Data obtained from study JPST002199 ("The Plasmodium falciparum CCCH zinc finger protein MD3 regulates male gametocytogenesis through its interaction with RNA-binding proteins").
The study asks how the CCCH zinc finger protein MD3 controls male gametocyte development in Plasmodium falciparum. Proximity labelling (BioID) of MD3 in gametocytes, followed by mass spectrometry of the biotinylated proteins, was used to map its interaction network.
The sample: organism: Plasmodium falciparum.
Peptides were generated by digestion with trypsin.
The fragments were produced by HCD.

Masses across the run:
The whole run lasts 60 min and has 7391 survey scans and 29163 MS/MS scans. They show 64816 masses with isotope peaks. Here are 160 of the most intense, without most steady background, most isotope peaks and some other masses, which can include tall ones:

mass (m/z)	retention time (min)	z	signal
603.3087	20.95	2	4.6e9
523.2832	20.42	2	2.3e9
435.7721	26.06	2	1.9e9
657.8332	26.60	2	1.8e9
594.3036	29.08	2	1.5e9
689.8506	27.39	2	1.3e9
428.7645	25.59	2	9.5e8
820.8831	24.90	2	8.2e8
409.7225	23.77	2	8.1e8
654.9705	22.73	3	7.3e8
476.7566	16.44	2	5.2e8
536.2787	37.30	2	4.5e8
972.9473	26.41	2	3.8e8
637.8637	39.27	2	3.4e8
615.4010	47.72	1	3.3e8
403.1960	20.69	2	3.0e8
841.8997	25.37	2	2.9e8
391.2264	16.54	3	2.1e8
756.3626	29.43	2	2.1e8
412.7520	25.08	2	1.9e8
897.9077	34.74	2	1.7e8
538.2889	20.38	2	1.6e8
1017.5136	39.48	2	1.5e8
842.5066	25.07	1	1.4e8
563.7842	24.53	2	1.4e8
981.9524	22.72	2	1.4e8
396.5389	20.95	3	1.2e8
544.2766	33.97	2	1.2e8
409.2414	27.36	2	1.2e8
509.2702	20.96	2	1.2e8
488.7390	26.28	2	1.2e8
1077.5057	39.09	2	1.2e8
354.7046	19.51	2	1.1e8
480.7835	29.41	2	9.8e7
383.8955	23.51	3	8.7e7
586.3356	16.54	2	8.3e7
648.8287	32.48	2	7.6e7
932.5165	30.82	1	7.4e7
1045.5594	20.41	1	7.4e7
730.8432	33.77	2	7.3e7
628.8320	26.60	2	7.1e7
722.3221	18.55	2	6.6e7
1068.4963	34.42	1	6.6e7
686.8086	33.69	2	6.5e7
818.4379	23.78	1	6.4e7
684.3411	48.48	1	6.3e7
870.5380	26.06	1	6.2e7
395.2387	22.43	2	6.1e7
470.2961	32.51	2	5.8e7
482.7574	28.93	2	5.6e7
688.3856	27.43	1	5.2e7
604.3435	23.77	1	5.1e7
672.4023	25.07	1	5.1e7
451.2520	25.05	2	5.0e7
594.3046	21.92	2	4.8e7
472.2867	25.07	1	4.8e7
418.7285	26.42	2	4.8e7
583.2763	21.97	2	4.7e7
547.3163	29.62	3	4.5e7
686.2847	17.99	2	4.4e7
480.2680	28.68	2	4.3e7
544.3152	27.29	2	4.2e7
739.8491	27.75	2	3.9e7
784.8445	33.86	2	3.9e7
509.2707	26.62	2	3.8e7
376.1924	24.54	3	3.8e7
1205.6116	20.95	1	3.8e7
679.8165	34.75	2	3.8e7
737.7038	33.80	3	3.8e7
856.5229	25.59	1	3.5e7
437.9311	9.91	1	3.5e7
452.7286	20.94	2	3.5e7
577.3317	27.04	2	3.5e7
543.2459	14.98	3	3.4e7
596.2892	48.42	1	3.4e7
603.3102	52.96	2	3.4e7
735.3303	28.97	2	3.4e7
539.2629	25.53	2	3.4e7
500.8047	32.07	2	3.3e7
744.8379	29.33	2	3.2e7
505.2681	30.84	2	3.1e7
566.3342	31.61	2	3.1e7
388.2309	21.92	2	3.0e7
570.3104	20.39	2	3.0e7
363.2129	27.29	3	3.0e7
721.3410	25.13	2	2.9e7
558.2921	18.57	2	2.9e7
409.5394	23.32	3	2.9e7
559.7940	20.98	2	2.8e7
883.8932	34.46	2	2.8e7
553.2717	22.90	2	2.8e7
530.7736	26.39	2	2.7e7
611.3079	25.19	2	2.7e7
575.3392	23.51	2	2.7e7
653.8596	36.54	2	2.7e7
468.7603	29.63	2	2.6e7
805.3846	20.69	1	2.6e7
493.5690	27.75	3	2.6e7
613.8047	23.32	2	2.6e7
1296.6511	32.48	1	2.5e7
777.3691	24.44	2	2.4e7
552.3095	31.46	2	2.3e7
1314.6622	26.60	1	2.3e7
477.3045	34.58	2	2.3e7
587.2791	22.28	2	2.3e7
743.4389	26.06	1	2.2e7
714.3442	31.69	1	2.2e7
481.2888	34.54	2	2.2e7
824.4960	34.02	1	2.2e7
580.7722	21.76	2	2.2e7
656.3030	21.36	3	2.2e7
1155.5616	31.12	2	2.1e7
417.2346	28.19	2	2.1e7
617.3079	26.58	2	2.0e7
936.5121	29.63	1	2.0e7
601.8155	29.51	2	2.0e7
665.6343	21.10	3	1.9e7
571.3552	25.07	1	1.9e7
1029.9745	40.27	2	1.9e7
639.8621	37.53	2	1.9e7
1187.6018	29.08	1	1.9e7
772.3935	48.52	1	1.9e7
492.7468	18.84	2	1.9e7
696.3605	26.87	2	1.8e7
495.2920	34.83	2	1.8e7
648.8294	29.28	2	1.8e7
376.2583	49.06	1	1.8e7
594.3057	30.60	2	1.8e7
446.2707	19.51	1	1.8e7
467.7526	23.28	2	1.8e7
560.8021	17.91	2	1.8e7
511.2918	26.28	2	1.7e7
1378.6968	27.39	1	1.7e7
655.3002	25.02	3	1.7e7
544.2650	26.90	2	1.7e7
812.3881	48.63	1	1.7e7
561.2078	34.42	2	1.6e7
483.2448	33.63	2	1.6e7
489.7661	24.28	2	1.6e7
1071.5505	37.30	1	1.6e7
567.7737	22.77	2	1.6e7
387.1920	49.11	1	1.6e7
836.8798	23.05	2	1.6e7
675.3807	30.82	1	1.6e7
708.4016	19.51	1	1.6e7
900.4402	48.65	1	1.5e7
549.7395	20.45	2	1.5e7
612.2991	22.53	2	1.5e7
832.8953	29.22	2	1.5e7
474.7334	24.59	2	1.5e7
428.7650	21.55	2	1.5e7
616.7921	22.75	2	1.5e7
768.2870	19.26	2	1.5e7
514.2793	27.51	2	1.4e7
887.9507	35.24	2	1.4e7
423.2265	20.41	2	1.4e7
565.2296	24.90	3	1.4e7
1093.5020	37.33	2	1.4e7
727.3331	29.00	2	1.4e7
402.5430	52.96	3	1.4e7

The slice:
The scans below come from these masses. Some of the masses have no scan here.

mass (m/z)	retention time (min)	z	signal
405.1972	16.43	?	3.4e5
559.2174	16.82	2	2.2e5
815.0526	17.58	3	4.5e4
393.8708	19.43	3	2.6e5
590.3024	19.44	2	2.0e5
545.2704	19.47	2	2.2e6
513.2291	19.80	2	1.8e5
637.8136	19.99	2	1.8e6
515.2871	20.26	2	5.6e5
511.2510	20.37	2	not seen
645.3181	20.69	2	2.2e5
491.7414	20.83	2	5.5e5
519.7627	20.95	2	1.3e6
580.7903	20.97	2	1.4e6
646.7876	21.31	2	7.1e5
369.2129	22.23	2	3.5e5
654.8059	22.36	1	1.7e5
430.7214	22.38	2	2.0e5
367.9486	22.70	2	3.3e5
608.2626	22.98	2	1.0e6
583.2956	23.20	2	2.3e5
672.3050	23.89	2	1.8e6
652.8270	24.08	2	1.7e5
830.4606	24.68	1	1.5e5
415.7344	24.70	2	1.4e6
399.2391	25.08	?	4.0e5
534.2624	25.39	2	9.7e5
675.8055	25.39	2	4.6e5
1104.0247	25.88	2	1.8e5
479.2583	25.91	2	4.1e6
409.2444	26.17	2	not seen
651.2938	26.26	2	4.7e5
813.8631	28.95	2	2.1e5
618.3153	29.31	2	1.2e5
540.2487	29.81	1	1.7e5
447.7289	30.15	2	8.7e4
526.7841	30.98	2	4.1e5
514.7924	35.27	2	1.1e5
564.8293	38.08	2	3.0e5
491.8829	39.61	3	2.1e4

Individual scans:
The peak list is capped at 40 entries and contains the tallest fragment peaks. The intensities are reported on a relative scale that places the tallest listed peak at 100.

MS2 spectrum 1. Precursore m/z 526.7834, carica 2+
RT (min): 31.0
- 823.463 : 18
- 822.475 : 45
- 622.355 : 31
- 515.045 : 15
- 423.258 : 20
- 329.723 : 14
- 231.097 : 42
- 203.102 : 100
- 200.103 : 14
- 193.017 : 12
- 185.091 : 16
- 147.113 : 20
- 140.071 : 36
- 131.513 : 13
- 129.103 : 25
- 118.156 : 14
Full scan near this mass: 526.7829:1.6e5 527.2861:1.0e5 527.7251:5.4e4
ID: TESLAQYLK (confidence 0.98)
Marked peaks: 203.102 a2, 822.475 y7, 231.097 b2, 622.355 y5, 129.103 y1-H2O, 147.113 y1, 423.258 y3, 200.103 AQ internal

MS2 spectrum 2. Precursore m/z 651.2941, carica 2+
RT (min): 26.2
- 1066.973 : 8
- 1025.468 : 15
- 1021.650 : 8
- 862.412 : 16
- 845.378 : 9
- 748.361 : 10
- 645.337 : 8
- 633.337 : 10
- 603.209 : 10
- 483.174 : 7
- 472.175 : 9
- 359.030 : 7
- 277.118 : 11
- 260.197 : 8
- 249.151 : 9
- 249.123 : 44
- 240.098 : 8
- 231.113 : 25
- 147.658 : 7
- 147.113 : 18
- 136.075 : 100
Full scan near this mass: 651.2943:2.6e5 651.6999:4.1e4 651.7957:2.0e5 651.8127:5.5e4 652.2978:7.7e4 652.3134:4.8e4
ID: EFYNDNQMIK (confidence 0.99)
Marked peaks: 136.075 Y immonium, 249.123 a2, 147.113 y1, 862.412 y7, 1025.468 y8, 277.118 b2, 633.337 y5, 748.361 y6, 472.175 NDNQ internal, 845.378 y7-NH3, 260.197 y2

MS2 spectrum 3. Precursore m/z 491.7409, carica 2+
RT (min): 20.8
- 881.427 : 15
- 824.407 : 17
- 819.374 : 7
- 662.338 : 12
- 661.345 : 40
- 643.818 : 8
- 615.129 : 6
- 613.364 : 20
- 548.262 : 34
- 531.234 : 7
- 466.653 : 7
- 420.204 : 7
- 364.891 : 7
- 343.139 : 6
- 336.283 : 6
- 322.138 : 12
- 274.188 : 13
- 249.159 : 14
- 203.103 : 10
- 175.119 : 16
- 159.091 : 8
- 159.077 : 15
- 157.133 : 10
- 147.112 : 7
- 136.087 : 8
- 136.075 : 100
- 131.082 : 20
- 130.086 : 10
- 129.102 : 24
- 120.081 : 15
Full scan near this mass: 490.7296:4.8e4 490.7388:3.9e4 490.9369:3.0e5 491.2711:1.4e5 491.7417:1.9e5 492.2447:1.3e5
ID: TGYIQNMR (confidence 0.99)
Marked peaks: 136.075 Y immonium, 661.345 y5, 548.262 y4, 131.082 a2, 824.407 y6, 175.119 y1, 881.427 y7, 159.077 b2, 322.138 b3, 420.204 y3, 531.234 y4-NH3

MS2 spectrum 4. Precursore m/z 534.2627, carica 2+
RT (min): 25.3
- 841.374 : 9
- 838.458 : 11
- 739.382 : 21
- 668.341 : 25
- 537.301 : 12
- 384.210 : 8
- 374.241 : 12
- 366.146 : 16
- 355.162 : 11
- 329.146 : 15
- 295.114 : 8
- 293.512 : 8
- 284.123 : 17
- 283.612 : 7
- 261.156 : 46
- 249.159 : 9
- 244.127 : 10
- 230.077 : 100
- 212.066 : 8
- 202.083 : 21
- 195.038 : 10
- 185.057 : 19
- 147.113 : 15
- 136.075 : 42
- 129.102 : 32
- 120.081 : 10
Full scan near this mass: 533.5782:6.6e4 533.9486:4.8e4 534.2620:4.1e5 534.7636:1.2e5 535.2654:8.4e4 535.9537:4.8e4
ID: DNVAMYINK (confidence 0.99)
Marked peaks: 230.077 b2, 261.156 y2, 136.075 Y immonium, 129.102 y1-H2O, 668.341 y5, 202.083 a2, 739.382 y6, 366.146 AMY internal, 147.113 y1, 329.146 b3, 537.301 y4, 374.241 y3, 838.458 y7, 244.127 y2-NH3, 212.066 b2-H2O, 295.114 MY internal

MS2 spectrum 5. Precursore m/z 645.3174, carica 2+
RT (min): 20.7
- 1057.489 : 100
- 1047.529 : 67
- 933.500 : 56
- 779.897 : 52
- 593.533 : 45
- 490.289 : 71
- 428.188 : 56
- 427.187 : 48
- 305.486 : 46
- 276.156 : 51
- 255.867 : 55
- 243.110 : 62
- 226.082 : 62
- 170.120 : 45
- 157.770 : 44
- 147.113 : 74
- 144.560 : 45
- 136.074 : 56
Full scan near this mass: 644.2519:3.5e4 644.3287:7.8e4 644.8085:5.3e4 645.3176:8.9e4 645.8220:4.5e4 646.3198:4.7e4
ID: NQNSDQITLEK (confidence 0.99)
Marked peaks: 147.113 y1, 490.289 y4, 1047.529 y9, 226.082 b2-NH3, 243.110 b2, 933.500 y8, 276.156 y2

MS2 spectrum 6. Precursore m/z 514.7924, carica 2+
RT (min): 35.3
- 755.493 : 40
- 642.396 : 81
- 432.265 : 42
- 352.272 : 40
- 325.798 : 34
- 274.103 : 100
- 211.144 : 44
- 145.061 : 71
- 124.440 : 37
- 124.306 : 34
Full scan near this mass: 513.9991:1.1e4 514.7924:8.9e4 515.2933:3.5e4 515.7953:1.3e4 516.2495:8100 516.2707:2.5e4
ID: SGEIPLWVK (confidence 0.99)
Marked peaks: 274.103 b3, 642.396 y5, 145.061 b2, 211.144 IP internal, 432.265 y3, 755.493 y6

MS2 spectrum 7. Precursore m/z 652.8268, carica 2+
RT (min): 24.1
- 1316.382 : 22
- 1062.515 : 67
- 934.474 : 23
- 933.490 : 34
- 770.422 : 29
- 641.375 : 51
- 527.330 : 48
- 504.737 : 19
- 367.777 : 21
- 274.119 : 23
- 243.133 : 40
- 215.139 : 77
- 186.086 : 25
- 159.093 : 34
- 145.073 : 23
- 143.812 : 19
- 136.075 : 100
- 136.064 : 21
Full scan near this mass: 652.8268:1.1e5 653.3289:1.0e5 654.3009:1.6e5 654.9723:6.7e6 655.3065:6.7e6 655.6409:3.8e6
ID: LEEYENPAIAR (confidence 0.99)
Marked peaks: 136.075 Y immonium, 215.139 a2, 1062.515 y9, 641.375 y6, 527.330 y5, 243.133 b2, 933.490 y8, 770.422 y7

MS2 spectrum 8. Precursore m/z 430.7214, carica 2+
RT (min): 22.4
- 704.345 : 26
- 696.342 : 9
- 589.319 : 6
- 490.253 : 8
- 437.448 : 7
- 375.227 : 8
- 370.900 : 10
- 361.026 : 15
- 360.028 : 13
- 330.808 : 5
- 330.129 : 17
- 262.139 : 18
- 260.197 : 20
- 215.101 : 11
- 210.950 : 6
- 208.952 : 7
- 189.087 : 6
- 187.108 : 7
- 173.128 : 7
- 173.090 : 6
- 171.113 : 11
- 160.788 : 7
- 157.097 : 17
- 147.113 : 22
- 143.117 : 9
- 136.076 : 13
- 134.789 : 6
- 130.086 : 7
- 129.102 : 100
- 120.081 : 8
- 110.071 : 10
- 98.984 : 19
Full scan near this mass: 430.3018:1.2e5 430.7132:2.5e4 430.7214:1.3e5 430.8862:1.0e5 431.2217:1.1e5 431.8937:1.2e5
ID: GVDVDLDK (confidence 0.99)
Marked peaks: 129.102 a2, 704.345 y6, 147.113 y1, 262.139 y2, 330.129 DVD internal, 157.097 b2, 215.101 VD internal, 490.253 y4, 375.227 y3, 130.086 y1-NH3, 187.108 VD-CO internal, 589.319 y5

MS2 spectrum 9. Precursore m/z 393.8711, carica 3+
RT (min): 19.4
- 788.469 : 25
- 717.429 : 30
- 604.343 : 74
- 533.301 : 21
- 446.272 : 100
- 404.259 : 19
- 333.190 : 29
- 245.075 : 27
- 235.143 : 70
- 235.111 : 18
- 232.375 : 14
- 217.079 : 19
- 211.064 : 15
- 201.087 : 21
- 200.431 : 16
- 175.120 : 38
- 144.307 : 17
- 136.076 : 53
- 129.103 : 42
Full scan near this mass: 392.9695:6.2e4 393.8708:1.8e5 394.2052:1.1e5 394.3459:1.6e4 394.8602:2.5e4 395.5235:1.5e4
ID: FDEAIAETKR (confidence 0.99)
Marked peaks: 604.343 y5, 175.120 y1, 717.429 y6, 788.469 y7, 533.301 y4, 404.259 y3, 235.111 a2

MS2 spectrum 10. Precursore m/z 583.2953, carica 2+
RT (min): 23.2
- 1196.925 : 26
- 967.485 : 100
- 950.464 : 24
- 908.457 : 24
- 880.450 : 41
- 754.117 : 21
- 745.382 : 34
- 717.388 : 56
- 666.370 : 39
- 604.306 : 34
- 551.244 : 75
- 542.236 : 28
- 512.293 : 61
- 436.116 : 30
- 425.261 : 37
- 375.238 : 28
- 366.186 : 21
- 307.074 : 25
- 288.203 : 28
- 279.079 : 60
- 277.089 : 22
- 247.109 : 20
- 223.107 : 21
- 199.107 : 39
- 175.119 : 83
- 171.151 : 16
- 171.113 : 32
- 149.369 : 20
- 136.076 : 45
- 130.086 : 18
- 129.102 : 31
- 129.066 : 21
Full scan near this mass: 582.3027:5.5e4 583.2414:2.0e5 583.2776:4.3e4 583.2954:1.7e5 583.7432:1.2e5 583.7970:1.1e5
ID: TPSYINDTVR (confidence 0.99)
Marked peaks: 967.485 y8, 175.119 y1, 717.388 y6, 136.076 Y immonium, 880.450 y7, 199.107 b2, 604.306 y5, 171.113 a2, 375.238 y3, 950.464 y8-NH3

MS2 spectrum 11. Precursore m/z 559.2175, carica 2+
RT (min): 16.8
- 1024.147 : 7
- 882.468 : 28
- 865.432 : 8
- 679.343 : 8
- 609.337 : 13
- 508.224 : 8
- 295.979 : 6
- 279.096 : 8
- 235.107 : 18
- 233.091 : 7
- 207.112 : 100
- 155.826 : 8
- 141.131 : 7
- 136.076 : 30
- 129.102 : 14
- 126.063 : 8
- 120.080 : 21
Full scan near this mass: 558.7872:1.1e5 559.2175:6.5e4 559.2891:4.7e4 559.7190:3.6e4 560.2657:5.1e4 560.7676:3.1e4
ID: YDEMADAM[Oxidation]R (confidence 0.75); YDEM[Oxidation]ADAMR (confidence 0.15)
Too few site-determining ions to place the modification firmly.
Marked peaks, taking the likeliest candidate: 136.076 Y immonium, 508.224 y4, 279.096 b2

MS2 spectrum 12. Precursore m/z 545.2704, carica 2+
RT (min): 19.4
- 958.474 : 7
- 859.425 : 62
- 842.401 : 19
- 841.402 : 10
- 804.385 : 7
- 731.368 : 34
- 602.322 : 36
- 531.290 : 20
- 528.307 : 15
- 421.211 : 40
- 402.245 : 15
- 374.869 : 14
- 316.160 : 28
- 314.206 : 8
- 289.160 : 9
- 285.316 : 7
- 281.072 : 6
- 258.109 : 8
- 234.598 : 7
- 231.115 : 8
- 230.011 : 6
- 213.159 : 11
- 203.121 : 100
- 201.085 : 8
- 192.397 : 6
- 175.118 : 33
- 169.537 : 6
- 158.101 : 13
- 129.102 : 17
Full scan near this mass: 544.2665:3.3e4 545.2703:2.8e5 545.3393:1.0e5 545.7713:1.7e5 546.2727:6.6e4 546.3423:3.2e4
ID: MVQEAELNR (confidence 0.99)
Marked peaks: 203.121 a2, 859.425 y7, 421.211 y7-H2O^2, 602.322 y5, 731.368 y6, 175.118 y1, 531.290 y4, 842.401 y7-NH3, 402.245 y3, 289.160 y2, 201.085 EA internal, 231.115 b2, 258.109 QE internal

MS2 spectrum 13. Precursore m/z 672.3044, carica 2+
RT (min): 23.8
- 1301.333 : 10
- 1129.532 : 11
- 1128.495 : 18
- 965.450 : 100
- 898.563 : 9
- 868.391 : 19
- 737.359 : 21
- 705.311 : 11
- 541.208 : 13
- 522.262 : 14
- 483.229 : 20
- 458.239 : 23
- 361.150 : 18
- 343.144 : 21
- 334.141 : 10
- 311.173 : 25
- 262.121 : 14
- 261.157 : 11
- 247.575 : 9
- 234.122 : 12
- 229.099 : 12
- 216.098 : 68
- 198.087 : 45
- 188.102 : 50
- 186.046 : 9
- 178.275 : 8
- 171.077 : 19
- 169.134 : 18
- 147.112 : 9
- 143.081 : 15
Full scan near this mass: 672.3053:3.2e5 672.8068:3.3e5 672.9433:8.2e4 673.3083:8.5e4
ID: NTYPMNTNFNK (confidence 0.99)
Marked peaks: 965.450 y8, 216.098 b2, 188.102 a2, 198.087 b2-H2O, 343.144 PMN internal, 737.359 y6, 483.229 y8^2, 868.391 y7, 361.150 b3-H2O, 1128.495 y9, 522.262 y4, 262.121 NF internal, 234.122 NF-CO internal, 229.099 PM internal, 261.157 y2, 147.112 y1

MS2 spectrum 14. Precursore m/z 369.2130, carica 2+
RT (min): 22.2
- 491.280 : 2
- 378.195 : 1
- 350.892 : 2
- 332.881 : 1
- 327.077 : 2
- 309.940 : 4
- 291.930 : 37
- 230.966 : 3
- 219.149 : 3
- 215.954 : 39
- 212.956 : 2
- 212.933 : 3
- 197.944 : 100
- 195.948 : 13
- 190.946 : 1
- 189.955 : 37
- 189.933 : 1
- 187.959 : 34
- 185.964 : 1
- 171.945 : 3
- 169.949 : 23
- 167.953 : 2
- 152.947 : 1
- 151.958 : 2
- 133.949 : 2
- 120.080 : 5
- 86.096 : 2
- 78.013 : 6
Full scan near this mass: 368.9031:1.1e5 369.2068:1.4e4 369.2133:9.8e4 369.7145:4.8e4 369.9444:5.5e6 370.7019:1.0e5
ID: no confident match

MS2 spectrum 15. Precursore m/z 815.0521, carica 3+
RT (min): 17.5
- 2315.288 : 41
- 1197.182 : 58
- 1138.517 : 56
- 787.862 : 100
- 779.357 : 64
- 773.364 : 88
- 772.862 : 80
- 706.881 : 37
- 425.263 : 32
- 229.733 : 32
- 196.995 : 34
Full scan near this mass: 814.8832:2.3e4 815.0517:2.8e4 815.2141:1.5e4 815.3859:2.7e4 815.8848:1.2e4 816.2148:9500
ID: none found

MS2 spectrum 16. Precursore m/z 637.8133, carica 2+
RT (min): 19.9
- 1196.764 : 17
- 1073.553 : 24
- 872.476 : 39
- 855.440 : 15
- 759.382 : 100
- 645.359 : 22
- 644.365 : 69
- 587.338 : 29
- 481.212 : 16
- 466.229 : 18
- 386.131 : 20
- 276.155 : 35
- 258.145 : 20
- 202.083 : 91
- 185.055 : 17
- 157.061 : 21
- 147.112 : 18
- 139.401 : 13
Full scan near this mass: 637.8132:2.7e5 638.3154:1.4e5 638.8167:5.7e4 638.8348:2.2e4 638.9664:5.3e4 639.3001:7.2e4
ID: SNSNIDGPTIEK (confidence 0.99)
Marked peaks: 759.382 y7, 202.083 b2, 644.365 y6, 872.476 y8, 276.155 y2, 587.338 y5, 1073.553 y10, 386.131 b4-NH3, 258.145 y2-H2O, 147.112 y1, 185.055 b2-NH3, 855.440 y8-NH3

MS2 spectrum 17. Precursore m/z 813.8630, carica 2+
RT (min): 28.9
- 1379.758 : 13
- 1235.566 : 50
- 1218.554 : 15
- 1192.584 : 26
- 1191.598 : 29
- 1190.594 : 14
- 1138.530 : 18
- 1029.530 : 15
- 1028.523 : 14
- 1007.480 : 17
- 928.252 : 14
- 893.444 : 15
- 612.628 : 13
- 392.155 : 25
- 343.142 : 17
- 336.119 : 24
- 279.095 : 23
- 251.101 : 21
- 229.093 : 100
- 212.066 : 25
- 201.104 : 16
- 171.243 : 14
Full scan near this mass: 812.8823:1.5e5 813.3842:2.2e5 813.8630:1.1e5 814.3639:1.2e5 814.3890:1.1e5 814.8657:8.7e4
ID: NNYPMNFENNEIK (confidence 0.90)
Marked peaks: 229.093 b2, 1235.566 y10, 212.066 b2-NH3, 392.155 b3, 1138.530 y9, 1007.480 y8, 343.142 PMN internal, 1218.554 y10-NH3, 893.444 y7

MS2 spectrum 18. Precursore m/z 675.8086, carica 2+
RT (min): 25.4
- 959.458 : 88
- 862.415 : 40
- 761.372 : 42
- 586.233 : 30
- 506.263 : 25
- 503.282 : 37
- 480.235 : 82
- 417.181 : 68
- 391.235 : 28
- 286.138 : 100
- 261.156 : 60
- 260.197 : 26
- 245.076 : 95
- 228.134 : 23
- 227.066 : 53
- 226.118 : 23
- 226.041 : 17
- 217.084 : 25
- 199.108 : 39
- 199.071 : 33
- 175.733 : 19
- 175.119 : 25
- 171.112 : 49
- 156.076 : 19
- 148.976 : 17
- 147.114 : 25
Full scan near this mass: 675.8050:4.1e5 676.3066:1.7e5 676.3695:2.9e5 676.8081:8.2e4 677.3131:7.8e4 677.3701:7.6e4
ID: EDFPTEEELNK (confidence 0.99)
Marked peaks: 245.076 b2, 959.458 y8, 480.235 y8^2, 261.156 y2, 227.066 b2-H2O, 171.112 PT-CO internal, 761.372 y6, 862.415 y7, 199.108 PT internal, 503.282 y4, 586.233 PTEEE internal, 147.114 y1, 217.084 a2, 228.134 LN internal

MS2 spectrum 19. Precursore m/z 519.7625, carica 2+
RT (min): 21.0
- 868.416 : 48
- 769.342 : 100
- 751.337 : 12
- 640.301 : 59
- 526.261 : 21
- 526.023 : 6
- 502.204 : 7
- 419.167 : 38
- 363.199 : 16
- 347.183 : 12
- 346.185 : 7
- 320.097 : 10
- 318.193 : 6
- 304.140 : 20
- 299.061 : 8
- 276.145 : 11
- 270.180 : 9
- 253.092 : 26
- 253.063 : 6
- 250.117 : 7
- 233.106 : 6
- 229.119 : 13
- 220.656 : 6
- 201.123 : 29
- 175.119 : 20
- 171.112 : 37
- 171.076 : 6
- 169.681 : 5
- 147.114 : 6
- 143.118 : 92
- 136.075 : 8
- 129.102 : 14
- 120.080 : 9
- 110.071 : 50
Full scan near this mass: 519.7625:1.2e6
ID: GLVENYSTR (confidence 0.99)
Marked peaks: 769.342 y6, 143.118 a2, 640.301 y5, 868.416 y7, 171.112 b2, 201.123 VE-CO internal, 526.261 y4, 175.119 y1, 363.199 y3, 229.119 VE internal, 751.337 y6-H2O, 270.180 b3, 136.075 Y immonium

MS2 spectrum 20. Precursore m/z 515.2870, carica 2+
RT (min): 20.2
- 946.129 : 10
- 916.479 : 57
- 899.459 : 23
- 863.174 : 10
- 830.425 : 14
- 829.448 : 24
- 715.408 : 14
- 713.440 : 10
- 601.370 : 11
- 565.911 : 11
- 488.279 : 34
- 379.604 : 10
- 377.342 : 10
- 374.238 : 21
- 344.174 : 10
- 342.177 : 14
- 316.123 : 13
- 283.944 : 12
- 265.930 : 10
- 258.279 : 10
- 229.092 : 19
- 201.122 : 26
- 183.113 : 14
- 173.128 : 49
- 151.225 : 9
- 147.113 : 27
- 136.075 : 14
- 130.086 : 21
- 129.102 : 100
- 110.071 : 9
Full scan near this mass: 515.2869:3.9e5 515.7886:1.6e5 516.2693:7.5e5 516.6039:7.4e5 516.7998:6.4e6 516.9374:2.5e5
ID: ISNNINNLK (confidence 0.98)
Marked peaks: 129.102 y1-H2O, 916.479 y8, 173.128 a2, 488.279 y4, 147.113 y1, 201.122 b2, 829.448 y7, 899.459 y8-NH3, 374.238 y3, 130.086 y1-NH3, 229.092 NN internal, 342.177 NNI internal, 183.113 b2-H2O, 715.408 y6, 316.123 SNN internal

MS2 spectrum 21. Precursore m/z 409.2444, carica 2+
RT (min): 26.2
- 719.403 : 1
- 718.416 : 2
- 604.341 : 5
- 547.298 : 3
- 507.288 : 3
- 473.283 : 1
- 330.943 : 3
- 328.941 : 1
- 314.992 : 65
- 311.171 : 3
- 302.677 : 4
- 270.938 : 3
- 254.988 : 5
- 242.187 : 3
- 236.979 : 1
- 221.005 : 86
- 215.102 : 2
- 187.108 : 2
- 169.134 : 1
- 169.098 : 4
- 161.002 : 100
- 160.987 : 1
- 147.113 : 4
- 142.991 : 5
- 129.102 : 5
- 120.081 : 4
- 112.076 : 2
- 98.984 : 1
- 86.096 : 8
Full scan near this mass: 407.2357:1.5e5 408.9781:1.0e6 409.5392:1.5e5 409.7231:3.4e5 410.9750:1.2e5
ID: unknown

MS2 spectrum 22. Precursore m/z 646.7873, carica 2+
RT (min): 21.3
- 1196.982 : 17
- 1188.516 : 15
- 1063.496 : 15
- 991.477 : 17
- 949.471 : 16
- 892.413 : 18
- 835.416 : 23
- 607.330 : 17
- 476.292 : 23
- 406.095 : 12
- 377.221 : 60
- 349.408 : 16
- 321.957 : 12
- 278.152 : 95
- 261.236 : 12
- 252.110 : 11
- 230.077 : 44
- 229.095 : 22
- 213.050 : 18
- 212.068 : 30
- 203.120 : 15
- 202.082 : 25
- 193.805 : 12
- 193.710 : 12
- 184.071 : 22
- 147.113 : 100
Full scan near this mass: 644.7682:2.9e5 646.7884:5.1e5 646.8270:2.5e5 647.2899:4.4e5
ID: NDNNNNMVVMK (confidence 0.99)
Marked peaks: 147.113 y1, 278.152 y2, 377.221 y3, 230.077 b2, 212.068 b2-H2O, 202.082 a2, 476.292 y4, 835.416 y7, 229.095 NN internal, 213.050 b2-NH3, 607.330 y5, 949.471 y8, 1063.496 y9

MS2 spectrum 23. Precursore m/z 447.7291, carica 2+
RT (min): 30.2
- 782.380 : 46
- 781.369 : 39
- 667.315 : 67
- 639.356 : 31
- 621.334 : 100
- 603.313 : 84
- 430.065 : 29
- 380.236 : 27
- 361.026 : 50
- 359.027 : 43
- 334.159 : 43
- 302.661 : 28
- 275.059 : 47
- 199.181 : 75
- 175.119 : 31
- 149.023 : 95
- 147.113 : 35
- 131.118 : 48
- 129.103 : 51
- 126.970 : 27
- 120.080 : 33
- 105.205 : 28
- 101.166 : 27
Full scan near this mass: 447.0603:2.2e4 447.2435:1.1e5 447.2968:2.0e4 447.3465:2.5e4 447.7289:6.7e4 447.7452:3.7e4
ID: unidentified

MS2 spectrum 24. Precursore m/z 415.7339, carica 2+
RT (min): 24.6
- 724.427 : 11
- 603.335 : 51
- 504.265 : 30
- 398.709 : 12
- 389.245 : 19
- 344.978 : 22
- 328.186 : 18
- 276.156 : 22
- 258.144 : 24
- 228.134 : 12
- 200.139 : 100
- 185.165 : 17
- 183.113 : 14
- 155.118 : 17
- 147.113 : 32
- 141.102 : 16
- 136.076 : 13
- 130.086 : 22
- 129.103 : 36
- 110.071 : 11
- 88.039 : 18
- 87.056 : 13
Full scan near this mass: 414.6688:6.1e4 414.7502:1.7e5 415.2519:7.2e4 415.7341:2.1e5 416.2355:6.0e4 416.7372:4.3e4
ID: NIVDLEK (confidence 0.98)
Marked peaks: 200.139 a2, 603.335 y5, 129.103 y1-H2O, 147.113 y1, 504.265 y4, 258.144 y2-H2O, 276.156 y2, 130.086 y1-NH3, 88.039 D immonium, 328.186 IVD internal, 87.056 a1, 228.134 b2

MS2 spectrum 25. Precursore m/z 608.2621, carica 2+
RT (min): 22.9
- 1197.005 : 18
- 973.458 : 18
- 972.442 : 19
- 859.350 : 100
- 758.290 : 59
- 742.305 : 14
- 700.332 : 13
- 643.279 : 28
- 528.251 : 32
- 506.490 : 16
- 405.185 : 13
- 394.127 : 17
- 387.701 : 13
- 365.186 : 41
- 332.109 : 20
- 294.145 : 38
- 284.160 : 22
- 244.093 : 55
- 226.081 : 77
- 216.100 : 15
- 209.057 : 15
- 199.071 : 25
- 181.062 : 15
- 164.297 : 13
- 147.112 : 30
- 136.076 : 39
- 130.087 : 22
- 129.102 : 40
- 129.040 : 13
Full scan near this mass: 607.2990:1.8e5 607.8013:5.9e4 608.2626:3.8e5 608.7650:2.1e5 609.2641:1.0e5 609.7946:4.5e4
ID: ENITDDYSMK (confidence 0.99)
Marked peaks: 859.350 y7, 226.081 b2-H2O, 758.290 y6, 244.093 b2, 365.186 y3, 129.102 y1-H2O, 136.076 Y immonium, 528.251 y4, 147.112 y1, 643.279 y5, 130.087 y1-NH3, 332.109 TDD internal, 972.442 y8, 394.127 DDY internal, 216.100 a2

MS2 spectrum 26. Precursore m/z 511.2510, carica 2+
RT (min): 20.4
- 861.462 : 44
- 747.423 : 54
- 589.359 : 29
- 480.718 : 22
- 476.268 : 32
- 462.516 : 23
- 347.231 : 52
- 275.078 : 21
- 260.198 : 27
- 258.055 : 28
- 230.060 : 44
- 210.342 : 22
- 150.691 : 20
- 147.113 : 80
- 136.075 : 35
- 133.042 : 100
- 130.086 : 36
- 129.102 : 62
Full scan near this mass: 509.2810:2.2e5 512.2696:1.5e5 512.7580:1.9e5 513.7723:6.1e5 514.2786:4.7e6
ID: C[Carbamidomethyl]NGTLESIK (confidence 0.99)
Marked peaks: 133.042 a1, 147.113 y1, 129.102 y1-H2O, 747.423 y7, 347.231 y3, 861.462 y8, 130.086 y1-NH3, 476.268 y4, 589.359 y5, 258.055 b2-NH3, 260.198 y2, 275.078 b2

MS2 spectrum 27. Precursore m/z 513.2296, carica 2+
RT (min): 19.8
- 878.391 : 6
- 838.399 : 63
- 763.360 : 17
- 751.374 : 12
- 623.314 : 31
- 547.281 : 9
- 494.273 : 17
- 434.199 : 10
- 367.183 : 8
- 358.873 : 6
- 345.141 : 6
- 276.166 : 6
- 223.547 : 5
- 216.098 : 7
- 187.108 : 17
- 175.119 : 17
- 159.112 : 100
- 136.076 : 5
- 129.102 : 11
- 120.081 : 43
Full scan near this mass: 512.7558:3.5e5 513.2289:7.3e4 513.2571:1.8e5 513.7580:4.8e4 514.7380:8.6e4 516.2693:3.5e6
ID: FDSELSGDR (confidence 0.99)
Marked peaks: 120.081 F immonium, 175.119 y1, 763.360 y7, 434.199 y4, 547.281 y5, 878.391 y8

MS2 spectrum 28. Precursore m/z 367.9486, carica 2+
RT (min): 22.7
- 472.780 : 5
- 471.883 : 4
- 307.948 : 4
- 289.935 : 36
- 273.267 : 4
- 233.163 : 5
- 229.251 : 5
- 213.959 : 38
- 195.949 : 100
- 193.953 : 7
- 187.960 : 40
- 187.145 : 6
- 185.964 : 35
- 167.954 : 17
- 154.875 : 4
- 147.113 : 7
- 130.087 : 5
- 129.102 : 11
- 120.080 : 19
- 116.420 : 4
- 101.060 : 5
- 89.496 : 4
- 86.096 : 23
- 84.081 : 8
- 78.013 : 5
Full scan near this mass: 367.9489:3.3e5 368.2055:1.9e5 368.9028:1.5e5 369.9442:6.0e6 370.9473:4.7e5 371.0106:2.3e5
ID: unknown

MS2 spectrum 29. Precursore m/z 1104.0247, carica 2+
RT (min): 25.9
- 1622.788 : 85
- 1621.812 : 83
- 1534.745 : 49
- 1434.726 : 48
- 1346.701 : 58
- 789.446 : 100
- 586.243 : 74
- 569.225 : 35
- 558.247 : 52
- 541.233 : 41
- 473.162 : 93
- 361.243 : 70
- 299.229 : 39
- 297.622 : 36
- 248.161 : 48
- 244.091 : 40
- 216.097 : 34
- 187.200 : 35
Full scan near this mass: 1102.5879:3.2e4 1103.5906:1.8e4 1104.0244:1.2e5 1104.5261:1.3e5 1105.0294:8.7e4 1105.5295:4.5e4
ID: NEDNISTSDTQNVSNNIITK (confidence 0.90)
Marked peaks: 789.446 y7, 473.162 b4, 1621.812 y15, 586.243 b5, 361.243 y3, 1346.701 y12, 1534.745 y14, 248.161 y2, 244.091 b2, 569.225 b5-NH3, 216.097 a2

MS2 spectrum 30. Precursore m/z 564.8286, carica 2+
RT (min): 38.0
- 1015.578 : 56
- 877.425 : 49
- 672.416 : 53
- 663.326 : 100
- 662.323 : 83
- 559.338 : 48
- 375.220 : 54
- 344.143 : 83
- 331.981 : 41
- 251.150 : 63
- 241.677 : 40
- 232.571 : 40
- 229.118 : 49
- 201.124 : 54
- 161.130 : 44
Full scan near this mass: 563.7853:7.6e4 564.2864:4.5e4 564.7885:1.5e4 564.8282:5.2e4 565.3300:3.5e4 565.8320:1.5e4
ID: IDDIIAIVEK (confidence 0.99)
Marked peaks: 344.143 b3, 1015.578 y9, 201.124 a2, 375.220 y3, 672.416 y6, 229.118 b2, 559.338 y5

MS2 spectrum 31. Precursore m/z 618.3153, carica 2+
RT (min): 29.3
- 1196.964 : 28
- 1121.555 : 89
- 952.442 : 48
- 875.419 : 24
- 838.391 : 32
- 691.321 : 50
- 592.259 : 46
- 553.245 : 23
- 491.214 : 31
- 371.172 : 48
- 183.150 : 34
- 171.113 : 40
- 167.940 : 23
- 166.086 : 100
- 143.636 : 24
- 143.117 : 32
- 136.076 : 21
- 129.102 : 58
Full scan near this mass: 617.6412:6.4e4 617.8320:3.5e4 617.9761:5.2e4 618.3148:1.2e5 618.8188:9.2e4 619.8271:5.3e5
ID: VAINFVTNDDK (confidence 0.99)
Marked peaks: 129.102 y1-H2O, 691.321 y6, 952.442 y8, 592.259 y5, 171.113 b2, 143.117 a2, 838.391 y7, 491.214 y4

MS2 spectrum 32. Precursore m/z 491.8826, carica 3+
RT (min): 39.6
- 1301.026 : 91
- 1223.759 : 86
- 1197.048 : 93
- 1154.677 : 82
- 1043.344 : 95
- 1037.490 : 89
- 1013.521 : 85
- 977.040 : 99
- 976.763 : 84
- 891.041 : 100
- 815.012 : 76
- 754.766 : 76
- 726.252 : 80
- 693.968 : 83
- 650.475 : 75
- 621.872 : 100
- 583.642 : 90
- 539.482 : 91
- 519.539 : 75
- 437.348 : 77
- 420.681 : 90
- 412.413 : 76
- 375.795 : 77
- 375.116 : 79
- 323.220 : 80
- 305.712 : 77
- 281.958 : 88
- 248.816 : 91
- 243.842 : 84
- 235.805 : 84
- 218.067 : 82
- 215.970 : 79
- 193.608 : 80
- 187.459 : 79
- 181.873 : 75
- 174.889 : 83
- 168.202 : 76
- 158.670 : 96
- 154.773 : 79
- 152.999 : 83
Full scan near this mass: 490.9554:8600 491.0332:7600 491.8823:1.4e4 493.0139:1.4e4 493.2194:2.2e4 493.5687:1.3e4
ID: unknown

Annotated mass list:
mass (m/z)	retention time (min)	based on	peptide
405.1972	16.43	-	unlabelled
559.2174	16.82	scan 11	YDEMADAM[Oxidation]R (site uncertain)
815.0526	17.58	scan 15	unlabelled
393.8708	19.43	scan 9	FDEAIAETKR
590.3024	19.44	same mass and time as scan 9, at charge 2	FDEAIAETKR
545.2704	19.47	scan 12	MVQEAELNR
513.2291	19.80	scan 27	FDSELSGDR
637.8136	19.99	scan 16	SNSNIDGPTIEK
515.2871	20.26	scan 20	ISNNINNLK
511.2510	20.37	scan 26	C[Carbamidomethyl]NGTLESIK
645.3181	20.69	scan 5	NQNSDQITLEK
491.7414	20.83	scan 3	TGYIQNMR
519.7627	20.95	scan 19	GLVENYSTR
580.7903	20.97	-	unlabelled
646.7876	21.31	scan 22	NDNNNNMVVMK
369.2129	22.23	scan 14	unlabelled
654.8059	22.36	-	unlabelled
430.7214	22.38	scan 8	GVDVDLDK
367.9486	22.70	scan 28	unlabelled
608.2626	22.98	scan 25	ENITDDYSMK
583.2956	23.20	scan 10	TPSYINDTVR
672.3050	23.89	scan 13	NTYPMNTNFNK
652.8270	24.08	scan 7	LEEYENPAIAR
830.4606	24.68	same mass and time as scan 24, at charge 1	NIVDLEK
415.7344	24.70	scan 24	NIVDLEK
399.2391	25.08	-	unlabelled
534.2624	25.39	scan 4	DNVAMYINK
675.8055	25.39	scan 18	EDFPTEEELNK
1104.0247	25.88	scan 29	NEDNISTSDTQNVSNNIITK
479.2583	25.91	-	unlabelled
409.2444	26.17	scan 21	unlabelled
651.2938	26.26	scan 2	EFYNDNQMIK
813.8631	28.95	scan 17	NNYPMNFENNEIK
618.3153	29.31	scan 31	VAINFVTNDDK
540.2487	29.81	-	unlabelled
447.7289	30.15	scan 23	unlabelled
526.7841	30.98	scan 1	TESLAQYLK
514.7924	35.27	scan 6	SGEIPLWVK
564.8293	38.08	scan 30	IDDIIAIVEK
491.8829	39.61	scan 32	unlabelled